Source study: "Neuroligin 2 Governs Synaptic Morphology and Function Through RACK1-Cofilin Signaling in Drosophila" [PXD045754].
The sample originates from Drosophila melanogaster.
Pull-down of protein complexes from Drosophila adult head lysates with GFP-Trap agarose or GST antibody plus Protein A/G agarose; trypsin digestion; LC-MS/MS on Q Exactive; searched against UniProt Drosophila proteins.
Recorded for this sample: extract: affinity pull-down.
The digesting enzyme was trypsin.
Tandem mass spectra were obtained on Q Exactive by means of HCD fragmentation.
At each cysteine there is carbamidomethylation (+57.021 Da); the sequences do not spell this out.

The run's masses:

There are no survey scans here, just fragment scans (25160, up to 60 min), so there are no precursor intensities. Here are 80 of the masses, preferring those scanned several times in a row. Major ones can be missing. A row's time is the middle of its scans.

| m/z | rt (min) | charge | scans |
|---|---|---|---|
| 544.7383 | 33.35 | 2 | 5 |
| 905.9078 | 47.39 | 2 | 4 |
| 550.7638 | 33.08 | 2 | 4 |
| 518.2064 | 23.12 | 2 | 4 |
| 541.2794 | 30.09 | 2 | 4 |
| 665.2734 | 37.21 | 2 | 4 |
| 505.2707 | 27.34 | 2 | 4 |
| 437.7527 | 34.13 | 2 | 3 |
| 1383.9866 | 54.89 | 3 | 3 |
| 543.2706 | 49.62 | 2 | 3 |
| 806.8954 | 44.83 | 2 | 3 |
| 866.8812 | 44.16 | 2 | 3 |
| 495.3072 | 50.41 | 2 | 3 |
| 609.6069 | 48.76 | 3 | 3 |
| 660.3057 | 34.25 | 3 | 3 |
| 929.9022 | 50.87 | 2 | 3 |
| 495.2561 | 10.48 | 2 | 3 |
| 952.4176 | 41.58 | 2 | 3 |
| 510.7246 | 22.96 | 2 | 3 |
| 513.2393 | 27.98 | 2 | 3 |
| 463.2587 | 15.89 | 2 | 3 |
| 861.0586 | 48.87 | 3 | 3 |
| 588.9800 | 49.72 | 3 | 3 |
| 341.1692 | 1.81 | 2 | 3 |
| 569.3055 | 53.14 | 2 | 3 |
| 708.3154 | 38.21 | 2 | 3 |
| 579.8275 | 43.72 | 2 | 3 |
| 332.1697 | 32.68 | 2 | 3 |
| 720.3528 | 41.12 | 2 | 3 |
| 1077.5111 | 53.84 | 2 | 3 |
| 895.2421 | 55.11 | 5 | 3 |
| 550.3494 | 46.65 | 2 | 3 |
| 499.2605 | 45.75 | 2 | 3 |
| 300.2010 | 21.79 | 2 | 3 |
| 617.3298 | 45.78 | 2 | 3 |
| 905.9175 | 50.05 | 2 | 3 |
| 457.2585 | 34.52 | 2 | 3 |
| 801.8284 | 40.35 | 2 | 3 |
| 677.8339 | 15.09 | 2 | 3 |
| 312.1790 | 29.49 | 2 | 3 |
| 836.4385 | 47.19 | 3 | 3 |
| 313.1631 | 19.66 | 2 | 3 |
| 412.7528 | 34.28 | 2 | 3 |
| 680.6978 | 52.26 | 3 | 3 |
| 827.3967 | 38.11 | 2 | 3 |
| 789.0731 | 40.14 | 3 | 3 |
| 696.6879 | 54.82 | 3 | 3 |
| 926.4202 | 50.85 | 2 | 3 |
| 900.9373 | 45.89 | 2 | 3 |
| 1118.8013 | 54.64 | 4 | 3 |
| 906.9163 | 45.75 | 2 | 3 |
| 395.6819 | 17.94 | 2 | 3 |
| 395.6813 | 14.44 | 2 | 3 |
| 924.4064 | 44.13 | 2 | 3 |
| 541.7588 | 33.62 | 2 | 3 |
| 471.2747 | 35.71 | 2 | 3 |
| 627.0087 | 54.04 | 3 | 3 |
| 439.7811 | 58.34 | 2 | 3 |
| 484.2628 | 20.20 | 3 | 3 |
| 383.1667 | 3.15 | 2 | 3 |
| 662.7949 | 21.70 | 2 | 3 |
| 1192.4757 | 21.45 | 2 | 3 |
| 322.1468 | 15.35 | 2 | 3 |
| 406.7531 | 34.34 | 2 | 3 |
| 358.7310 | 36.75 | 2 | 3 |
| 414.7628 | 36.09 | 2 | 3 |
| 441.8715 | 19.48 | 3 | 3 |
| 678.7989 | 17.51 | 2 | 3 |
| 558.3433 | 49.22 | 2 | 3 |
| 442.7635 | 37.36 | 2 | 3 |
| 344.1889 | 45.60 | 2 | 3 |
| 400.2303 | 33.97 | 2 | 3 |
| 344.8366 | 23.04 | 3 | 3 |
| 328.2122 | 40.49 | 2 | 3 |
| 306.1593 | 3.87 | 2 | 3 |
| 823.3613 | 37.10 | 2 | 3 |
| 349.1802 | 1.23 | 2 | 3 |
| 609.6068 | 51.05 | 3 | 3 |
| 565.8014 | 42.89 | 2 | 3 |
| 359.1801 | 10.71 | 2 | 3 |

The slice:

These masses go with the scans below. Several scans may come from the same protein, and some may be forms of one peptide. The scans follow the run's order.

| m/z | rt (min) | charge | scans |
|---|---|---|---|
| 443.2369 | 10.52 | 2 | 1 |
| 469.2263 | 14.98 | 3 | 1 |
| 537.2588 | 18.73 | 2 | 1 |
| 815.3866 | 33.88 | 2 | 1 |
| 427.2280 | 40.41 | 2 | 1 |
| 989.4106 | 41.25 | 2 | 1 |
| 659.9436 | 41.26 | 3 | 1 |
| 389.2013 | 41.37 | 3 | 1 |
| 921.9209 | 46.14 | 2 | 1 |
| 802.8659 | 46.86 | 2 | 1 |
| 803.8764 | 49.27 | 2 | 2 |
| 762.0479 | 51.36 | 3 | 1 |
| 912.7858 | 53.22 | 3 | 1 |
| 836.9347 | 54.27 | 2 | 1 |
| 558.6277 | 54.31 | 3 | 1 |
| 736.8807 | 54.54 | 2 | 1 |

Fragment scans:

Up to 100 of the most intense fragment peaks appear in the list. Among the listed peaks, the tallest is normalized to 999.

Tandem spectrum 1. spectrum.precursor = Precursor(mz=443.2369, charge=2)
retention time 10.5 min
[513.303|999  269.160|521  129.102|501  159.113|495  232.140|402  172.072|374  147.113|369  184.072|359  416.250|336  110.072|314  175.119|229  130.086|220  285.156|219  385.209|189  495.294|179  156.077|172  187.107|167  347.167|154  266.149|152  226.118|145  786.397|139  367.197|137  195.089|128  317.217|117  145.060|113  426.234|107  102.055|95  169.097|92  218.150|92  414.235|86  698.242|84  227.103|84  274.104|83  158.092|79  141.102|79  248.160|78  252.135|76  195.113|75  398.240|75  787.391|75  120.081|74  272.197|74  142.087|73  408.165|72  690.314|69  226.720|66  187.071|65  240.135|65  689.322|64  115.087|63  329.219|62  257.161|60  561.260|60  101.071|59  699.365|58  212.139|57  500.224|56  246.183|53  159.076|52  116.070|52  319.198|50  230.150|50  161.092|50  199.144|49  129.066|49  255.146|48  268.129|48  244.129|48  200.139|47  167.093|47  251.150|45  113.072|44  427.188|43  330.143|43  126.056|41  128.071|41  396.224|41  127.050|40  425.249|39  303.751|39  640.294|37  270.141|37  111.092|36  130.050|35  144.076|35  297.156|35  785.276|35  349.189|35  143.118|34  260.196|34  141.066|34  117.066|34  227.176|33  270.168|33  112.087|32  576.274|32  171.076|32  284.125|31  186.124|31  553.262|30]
Top candidate: VSGEPPATK [almost certain]
Annotation: imm(E) = 102.055, y1-H2O = 129.102, y1-NH3 = 130.086, y1 = 147.113, a2 = 159.113, b2-H2O = 169.097, b2 = 187.107, b3-H2O = 226.118, y2-H2O = 230.150, b3 = 244.129, y2 = 248.160, internal-PPA = 266.149, internal-SGE = 274.104, internal-GEP = 284.125, y3 = 319.198, internal-PPAT = 367.197, y4-H2O = 398.240, y4 = 416.250, y5-H2O = 495.294, y5 = 513.303, y7 = 699.365, y8 = 786.397

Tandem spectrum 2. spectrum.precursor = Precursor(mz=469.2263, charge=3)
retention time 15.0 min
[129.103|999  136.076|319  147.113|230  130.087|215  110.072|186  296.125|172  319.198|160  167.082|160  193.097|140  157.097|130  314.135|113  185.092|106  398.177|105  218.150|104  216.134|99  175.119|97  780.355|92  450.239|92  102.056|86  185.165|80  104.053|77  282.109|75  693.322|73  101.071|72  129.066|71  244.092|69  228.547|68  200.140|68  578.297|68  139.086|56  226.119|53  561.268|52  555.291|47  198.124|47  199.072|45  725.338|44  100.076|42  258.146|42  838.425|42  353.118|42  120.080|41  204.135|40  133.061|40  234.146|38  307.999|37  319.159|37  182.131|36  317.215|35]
Top candidate: SKPSEPSDQMTAK [almost certain]
Annotation: imm(Q) = 101.071, imm(E) = 102.056, imm(M) = 104.053, y1-H2O = 129.103, y1-NH3 = 130.087, y1 = 147.113, b3++ = 157.097, b2-H2O = 198.124, y2-H2O = 200.140, b2 = 216.134, y2 = 218.150, internal-PSE-H2O = 296.125, internal-PSE = 314.135, y3 = 319.198, y4 = 450.239, y5-NH3 = 561.268, y5 = 578.297, y6 = 693.322, y7 = 780.355

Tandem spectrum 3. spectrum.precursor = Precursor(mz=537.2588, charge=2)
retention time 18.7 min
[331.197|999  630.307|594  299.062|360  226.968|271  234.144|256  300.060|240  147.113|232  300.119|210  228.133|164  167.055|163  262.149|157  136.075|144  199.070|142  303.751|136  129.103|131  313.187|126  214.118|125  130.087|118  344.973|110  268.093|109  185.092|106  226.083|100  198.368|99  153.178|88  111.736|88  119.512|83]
Top candidate: GGLSEPSDPSK [almost certain]
Annotation: y1-H2O = 129.103, y1-NH3 = 130.087, y1 = 147.113, internal-PS = 185.092, b3 = 228.133, y2 = 234.144, internal-PSD = 300.119, y3-H2O = 313.187, y3 = 331.197, y6 = 630.307

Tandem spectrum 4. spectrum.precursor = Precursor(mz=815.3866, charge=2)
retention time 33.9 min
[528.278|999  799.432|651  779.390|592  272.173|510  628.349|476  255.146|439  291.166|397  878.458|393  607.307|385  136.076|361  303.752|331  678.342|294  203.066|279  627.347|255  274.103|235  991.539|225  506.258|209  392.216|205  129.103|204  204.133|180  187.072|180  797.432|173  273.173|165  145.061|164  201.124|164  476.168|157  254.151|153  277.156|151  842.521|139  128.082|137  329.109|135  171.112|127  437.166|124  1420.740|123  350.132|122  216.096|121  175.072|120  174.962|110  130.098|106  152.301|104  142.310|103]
Top candidate: SDSGEYLVTATNTSGK [almost certain]
Annotation: y1-H2O = 129.103, imm(Y) = 136.076, a2 = 175.072, b2 = 203.066, y2 = 204.133, internal-SGE = 274.103, y3 = 291.166, b4-H2O = 329.109, y4 = 392.216, internal-SGEY = 437.166, b5 = 476.168, y5 = 506.258, y6 = 607.307, y7 = 678.342, y8 = 779.390, y9 = 878.458, y10 = 991.539

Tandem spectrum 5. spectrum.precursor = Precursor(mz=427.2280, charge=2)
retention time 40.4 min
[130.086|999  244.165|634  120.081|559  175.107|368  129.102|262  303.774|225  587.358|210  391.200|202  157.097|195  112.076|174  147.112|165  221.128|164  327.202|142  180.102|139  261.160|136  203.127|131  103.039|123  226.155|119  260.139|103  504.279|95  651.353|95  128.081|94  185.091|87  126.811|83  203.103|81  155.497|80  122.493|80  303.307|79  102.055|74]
Top candidate: TTFIM[Oxidation]PK [almost certain]
Annotation: imm(F) = 120.081, y1-H2O = 129.102, y1-NH3 = 130.086, y1 = 147.112, a2 = 175.107, b2-H2O = 185.091, b2 = 203.103, y2-H2O = 226.155, y2 = 244.165, internal-FI = 261.160, y3-CH4SO = 327.202, y3 = 391.200, y4 = 504.279, y5-CH4SO = 587.358, y5 = 651.353

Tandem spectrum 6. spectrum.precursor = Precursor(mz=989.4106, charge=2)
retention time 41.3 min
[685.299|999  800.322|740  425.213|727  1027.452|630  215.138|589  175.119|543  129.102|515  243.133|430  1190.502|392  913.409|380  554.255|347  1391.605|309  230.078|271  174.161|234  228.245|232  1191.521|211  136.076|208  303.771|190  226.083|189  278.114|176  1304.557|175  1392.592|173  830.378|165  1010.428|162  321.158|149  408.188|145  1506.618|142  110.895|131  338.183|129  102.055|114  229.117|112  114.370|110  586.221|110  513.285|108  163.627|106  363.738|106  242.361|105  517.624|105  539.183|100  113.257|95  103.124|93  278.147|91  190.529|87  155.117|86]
Top candidate: LENDDSNYNIDMESYR [almost certain]
Annotation: imm(E) = 102.055, imm(Y) = 136.076, y1 = 175.119, a2 = 215.138, internal-ID = 229.117, internal-ND = 230.078, b2 = 243.133, internal-NY = 278.114, y2-NH3 = 321.158, y2 = 338.183, y3-NH3 = 408.188, y3 = 425.213, y4 = 554.255, y5 = 685.299, y6 = 800.322, y7 = 913.409, y8-NH3 = 1010.428, y8 = 1027.452, y9 = 1190.502, y10 = 1304.557, y11 = 1391.605, y12 = 1506.618

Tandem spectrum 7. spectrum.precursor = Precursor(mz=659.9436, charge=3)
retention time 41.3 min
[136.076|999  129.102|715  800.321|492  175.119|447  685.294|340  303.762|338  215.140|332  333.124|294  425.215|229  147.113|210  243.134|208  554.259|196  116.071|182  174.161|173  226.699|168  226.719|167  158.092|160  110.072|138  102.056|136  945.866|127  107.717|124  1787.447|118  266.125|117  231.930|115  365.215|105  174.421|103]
The same neutral mass as scan 6, in a different charge state and at about the same time. Recurring here: that scan's b2, y1, y3, y4, y5 and y6.
Top candidate: LENDDSNYNIDMESYR [highly likely]
Annotation: imm(E) = 102.056, imm(Y) = 136.076, y1-NH3 = 158.092, y1 = 175.119, a2 = 215.140, b2 = 243.134, y3 = 425.215, y4 = 554.259, y5 = 685.294, y6 = 800.321

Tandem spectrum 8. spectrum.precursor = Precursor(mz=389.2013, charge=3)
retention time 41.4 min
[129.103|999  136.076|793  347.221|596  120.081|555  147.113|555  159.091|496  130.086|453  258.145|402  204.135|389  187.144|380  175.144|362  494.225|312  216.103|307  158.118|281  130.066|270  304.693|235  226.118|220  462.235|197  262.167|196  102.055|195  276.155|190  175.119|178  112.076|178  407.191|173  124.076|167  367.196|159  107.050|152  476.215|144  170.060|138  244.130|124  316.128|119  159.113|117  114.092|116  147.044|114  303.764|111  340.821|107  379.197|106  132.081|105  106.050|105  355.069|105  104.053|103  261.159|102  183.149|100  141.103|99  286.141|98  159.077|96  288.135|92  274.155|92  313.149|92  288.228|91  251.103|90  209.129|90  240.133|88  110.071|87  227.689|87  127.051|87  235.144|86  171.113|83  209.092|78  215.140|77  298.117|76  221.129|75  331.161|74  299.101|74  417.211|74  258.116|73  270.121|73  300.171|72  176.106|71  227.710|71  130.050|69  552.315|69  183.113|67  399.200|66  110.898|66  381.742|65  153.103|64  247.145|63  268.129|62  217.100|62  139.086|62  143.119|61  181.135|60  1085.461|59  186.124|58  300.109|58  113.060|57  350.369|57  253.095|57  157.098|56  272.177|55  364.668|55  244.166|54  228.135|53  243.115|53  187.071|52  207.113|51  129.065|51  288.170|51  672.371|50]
Top candidate: DKYSPLWEK [almost certain]
Annotation: imm(E) = 102.055, y1-H2O = 129.103, y2-NH3++ = 130.066, y1-NH3 = 130.086, imm(Y) = 136.076, y1 = 147.113, imm(W) = 159.091, b2-H2O = 226.118, b2 = 244.130, y2-H2O = 258.145, y2 = 276.155, a3 = 379.197, b3 = 407.191, y3 = 462.235, b4-H2O = 476.215, b4 = 494.225, y5 = 672.371

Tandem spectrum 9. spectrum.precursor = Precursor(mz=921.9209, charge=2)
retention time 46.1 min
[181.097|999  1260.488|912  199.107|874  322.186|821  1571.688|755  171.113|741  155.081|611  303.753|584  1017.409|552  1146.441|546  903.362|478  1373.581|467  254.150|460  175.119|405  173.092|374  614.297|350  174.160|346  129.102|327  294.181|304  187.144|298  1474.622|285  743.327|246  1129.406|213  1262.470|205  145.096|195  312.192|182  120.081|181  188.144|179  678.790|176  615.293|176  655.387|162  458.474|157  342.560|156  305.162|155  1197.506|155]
Top candidate: ATVPTLNENCEYEFR [almost certain]
Annotation: imm(F) = 120.081, a2 = 145.096, b2-H2O = 155.081, internal-PT-CO = 171.113, b2 = 173.092, y1 = 175.119, internal-PT-H2O = 181.097, internal-PT = 199.107, b3-H2O = 254.150, internal-PTL-H2O = 294.181, y2-NH3 = 305.162, internal-PTL = 312.192, y2 = 322.186, y4 = 614.297, y10-NH3++ = 678.790, y5 = 743.327, y6 = 903.362, y7 = 1017.409, y8-NH3 = 1129.406, y8 = 1146.441, y9 = 1260.488, y10 = 1373.581, y11 = 1474.622, y12 = 1571.688

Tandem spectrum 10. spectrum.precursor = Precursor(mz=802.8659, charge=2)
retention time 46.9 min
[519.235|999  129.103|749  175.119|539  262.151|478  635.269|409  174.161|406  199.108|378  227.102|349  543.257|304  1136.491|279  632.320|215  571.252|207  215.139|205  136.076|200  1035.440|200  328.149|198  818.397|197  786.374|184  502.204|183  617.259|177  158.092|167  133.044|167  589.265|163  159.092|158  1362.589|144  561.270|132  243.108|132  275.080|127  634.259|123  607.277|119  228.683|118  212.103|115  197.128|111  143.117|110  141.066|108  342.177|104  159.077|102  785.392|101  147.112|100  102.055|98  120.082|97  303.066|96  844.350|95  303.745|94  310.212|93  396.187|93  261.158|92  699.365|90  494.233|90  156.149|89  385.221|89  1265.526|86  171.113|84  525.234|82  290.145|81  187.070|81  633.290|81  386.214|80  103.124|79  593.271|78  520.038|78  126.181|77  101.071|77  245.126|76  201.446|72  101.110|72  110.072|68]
Top candidate: LEPETGCWIPSCR [almost certain]
Annotation: imm(E) = 102.055, imm(C(cam)) = 133.044, y1-NH3 = 158.092, imm(W) = 159.092, y1 = 175.119, a2 = 215.139, internal-PET = 328.149, y4-NH3 = 502.204, y4 = 519.235, y5 = 632.320, y6 = 818.397, y8 = 1035.440, y9 = 1136.491, y10 = 1265.526, y11 = 1362.589

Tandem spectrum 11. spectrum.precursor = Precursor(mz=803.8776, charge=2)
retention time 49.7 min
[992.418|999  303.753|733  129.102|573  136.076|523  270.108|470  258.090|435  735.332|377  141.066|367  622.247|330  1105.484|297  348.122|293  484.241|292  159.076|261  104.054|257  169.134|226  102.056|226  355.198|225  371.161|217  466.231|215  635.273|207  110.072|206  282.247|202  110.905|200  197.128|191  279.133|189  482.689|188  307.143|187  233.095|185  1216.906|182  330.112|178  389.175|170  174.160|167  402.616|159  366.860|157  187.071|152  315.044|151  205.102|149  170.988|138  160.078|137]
Top candidate: GTEITIPCLGEECK [highly likely]
Annotation: imm(E) = 102.056, y1-H2O = 129.102, b2-H2O = 141.066, b2 = 159.076, b3-H2O = 270.108, y2 = 307.143, b5-H2O = 484.241, y5 = 622.247, y6 = 735.332, y8 = 992.418

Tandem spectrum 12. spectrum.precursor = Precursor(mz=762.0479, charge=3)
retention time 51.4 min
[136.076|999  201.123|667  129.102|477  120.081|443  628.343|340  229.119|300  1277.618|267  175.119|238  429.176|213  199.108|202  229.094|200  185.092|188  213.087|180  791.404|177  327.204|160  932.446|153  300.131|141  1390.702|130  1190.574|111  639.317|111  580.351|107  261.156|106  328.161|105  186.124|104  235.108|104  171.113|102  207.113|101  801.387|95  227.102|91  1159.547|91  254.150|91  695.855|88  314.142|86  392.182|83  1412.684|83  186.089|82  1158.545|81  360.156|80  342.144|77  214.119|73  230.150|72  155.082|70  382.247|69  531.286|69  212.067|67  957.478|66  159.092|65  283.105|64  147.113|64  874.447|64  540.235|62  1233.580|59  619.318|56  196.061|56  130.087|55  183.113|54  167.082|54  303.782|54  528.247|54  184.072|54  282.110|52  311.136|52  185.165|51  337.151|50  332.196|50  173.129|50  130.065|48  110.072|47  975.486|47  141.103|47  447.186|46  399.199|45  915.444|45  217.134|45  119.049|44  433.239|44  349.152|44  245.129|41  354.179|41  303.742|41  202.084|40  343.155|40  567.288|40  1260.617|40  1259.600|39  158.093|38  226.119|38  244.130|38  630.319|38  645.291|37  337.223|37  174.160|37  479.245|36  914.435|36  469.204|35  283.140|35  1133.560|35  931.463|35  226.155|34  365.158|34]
Top candidate: DPFSVPTKPGVPEPTDWTANK picked at isotope +1 [almost certain]
Annotation: imm(F) = 120.081, y1-H2O = 129.102, y1-NH3 = 130.087, y1 = 147.113, imm(W) = 159.092, a2 = 185.092, b2 = 213.087, y2-NH3 = 244.130, y2 = 261.156, y3 = 332.196, b3-H2O = 342.144, b3 = 360.156, b4-H2O = 429.176, y4 = 433.239, b4 = 447.186, b5-H2O = 528.247, y5 = 619.318, y8-H2O = 914.435, y8-H2O 13C = 915.444, y8 = 932.446, y10 = 1158.545, y10 13C = 1159.547

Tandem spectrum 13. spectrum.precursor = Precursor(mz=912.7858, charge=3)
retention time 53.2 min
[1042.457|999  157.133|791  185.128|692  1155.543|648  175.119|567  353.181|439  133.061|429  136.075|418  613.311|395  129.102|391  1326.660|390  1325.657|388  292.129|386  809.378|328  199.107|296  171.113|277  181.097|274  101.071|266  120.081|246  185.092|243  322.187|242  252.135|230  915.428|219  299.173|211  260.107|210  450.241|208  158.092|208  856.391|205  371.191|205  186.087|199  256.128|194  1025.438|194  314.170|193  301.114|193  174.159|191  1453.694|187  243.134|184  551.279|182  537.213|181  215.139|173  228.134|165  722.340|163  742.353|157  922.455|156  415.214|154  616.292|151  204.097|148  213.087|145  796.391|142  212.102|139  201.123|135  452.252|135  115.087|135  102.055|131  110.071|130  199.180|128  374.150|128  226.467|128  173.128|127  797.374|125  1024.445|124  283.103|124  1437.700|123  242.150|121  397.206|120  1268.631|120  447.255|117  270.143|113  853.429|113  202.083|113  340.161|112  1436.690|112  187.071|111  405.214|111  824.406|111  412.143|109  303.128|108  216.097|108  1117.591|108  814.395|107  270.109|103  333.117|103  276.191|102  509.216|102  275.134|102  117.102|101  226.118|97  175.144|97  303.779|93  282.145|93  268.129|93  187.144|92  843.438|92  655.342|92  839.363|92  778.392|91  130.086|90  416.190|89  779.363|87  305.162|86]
Top candidate: ALETNSPTPTATVQGLIEGNEYQFR [almost certain]
Annotation: imm(Q) = 101.071, imm(E) = 102.055, imm(F) = 120.081, imm(Y) = 136.075, a2 = 157.133, y1-NH3 = 158.092, internal-GL = 171.113, internal-TV-CO = 173.128, y1 = 175.119, internal-PT-H2O = 181.097, internal-SP = 185.092, b2 = 185.128, internal-QG = 186.087, internal-EG = 187.071, internal-PT = 199.107, internal-TV = 201.123, internal-NS = 202.083, internal-LE-CO = 215.139, internal-TN = 216.097, internal-VQ = 228.134, internal-LE = 243.134, internal-PTA-H2O = 252.135, internal-PTA = 270.143, internal-EGN-H2O = 283.103, internal-YQ = 292.129, internal-QGL = 299.173, internal-EGN = 301.114, internal-TNS = 303.128, y2-NH3 = 305.162, b3 = 314.170, y2 = 322.187, internal-TPTA = 371.191, b4-H2O = 397.206, b4 = 415.214, y3 = 450.241, y4 = 613.311, b6 = 616.292, y5 = 742.353, b8-H2O = 796.391, b8-NH3 = 797.374, b8 = 814.395, y6-NH3 = 839.363, y6 = 856.391, y8-H2O = 1024.445, y8-NH3 = 1025.438, y8 = 1042.457, y9 = 1155.543, y10 = 1268.631, y11 = 1325.657, y11 13C = 1326.660, y12-NH3 = 1436.690, y12-NH3 13C = 1437.700, y12 = 1453.694

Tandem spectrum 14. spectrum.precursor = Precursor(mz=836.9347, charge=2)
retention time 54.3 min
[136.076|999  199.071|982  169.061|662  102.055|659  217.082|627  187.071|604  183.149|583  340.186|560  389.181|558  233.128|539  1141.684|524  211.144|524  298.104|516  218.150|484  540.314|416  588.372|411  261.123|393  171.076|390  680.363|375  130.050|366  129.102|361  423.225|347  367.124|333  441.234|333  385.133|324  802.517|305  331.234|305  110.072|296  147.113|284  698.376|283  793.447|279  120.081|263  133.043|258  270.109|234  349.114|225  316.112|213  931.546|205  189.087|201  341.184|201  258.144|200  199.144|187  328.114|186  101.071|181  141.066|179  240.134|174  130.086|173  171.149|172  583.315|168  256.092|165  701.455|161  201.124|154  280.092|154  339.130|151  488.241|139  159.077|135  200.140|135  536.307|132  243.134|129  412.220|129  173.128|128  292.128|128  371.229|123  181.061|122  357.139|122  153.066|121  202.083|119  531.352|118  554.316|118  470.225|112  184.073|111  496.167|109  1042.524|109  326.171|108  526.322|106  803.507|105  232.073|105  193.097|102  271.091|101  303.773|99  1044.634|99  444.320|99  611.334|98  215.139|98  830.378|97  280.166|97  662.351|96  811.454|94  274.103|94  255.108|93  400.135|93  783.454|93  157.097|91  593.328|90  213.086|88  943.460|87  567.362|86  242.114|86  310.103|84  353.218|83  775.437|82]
Top candidate: EGESEPLETLGSIIAK [almost certain]
Annotation: a1 = 102.055, y1-H2O = 129.102, y1-NH3 = 130.086, y1 = 147.113, a2 = 159.077, b2-H2O = 169.061, b2 = 187.071, y2-H2O = 200.140, y2-NH3 = 201.124, y2 = 218.150, internal-LGS-H2O = 240.134, internal-GES-H2O = 256.092, internal-LGS = 258.144, internal-GES = 274.103, b3-H2O = 298.104, b3 = 316.112, y3 = 331.234, internal-EPL = 340.186, internal-LGSI = 371.229, b4-H2O = 385.133, internal-PLET = 441.234, y4 = 444.320, y5 = 531.352, internal-PLETL = 554.316, y6 = 588.372, y7 = 701.455, y9 = 931.546, y10 = 1044.634, y11 = 1141.684

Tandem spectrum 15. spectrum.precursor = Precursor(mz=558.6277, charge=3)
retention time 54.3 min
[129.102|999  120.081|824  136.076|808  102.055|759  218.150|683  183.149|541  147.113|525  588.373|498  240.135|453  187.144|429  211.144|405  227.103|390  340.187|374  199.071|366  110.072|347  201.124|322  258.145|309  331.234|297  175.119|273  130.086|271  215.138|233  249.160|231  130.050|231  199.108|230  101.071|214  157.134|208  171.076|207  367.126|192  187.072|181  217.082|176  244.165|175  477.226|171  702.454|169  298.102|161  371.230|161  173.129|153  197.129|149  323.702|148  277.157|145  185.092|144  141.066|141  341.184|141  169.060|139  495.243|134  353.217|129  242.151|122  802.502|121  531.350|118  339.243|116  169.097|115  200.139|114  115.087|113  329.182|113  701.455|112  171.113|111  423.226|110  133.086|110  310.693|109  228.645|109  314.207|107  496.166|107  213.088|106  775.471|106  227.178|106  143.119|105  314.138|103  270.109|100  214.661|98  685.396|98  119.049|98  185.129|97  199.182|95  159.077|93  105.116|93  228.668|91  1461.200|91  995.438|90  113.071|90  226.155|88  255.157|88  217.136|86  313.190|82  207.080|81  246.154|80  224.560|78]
Top candidate: EGESEPLETLGSIIAK picked at isotope +1 [almost certain]
Annotation: a1 = 102.055, y1-H2O = 129.102, y1-NH3 = 130.086, y1 = 147.113, a2 = 159.077, b2-H2O = 169.060, b2 = 187.072, y2-H2O = 200.139, y2-NH3 = 201.124, y2 = 218.150, internal-LGS-H2O = 240.135, internal-LGS = 258.145, b3-H2O = 298.102, y3-NH3 = 314.207, y3 = 331.234, internal-EPL = 340.187, internal-LGSI = 371.230, y5 = 531.350, y6 = 588.373, y7 = 701.455, y7 13C = 702.454, y8 = 802.502

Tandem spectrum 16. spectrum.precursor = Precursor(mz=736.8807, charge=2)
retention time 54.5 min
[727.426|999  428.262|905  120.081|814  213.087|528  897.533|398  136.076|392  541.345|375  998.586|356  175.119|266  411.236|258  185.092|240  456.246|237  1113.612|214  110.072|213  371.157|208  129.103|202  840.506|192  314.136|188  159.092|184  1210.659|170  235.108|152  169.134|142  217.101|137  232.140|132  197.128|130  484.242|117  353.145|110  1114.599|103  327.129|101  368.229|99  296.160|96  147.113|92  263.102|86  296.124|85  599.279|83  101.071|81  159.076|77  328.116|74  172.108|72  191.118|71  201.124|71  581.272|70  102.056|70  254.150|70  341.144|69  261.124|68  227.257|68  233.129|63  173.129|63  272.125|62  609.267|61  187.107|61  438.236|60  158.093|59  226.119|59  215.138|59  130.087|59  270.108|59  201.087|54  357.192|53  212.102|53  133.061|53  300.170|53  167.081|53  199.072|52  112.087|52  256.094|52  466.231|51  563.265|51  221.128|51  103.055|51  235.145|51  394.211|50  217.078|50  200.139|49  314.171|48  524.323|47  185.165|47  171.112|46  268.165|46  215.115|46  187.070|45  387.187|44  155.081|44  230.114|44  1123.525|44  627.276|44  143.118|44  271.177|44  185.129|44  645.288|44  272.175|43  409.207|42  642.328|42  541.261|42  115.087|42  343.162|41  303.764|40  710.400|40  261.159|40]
Top candidate: FDPDTGIWLPVGR [almost certain]
Annotation: imm(R-NH3) = 112.087, imm(F) = 120.081, internal-GI-CO = 143.118, y1-NH3 = 158.093, internal-TG = 159.076, imm(W) = 159.092, internal-PV-CO = 169.134, internal-GI = 171.112, y1 = 175.119, internal-DP-CO = 185.092, internal-PV = 197.128, internal-DP = 213.087, y2-NH3 = 215.115, y2 = 232.140, a2 = 235.108, internal-PVG = 254.150, b2 = 263.102, internal-IW-CO = 272.175, internal-PDT-H2O = 296.124, internal-IW = 300.170, internal-PDT = 314.136, internal-DPD = 328.116, internal-GIW = 357.192, internal-PDTG = 371.157, internal-DTGI = 387.187, y4-NH3 = 411.236, y4 = 428.262, internal-PDTGI = 484.242, y5-NH3 = 524.323, y5 = 541.345, y6-NH3 = 710.400, y6 = 727.426, y7 = 840.506, y8 = 897.533, y9 = 998.586, y10 = 1113.612, y11 = 1210.659

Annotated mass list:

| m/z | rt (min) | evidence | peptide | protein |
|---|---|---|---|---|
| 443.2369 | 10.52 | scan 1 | VSGEPPATK | Bent, isoform F (D1YSG0) |
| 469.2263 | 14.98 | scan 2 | SKPSEPSDQMTAK | Bent, isoform F (D1YSG0) |
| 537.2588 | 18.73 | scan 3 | GGLSEPSDPSK | Bent, isoform F (D1YSG0) |
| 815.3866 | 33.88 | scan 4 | SDSGEYLVTATNTSGK | Bent, isoform F (D1YSG0) |
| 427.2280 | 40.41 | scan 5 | TTFIM[Oxidation]PK | Bent, isoform F (D1YSG0) |
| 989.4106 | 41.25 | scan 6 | LENDDSNYNIDMESYR | Bent, isoform F (D1YSG0) |
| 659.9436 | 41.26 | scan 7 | LENDDSNYNIDMESYR | Bent, isoform F (D1YSG0) |
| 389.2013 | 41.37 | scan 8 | DKYSPLWEK | Bent, isoform F (D1YSG0) |
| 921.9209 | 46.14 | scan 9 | ATVPTLNENCEYEFR | Bent, isoform F (D1YSG0) |
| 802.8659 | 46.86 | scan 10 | LEPETGCWIPSCR | Bent, isoform F (D1YSG0) |
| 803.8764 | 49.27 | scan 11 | GTEITIPCLGEECK | Bent, isoform F (D1YSG0) |
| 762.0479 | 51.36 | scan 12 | DPFSVPTKPGVPEPTDWTANK picked at isotope +1 | Bent, isoform F (D1YSG0) |
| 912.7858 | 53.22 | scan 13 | ALETNSPTPTATVQGLIEGNEYQFR | Bent, isoform F (D1YSG0) |
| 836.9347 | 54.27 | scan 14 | EGESEPLETLGSIIAK | Bent, isoform F (D1YSG0) |
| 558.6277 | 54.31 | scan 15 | EGESEPLETLGSIIAK picked at isotope +1 | Bent, isoform F (D1YSG0) |
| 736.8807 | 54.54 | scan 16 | FDPDTGIWLPVGR | Bent, isoform F (D1YSG0) |

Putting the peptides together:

- Scans 1, 2, 3, 4, 5, 6, 7, 8, 9, 10, 11, 12, 13, 14, 15 and 16: 14 peptides of Bent, isoform F (bt, D1YSG0). These scans cover residues 3851-3857, 4072-4084, 4114-4122, 4131-4146, 4334-4362, 4524-4536, 4563-4599, 4624-4657, 4664-4674, 4751-4766 and 4819-4831 of its 8933 residues.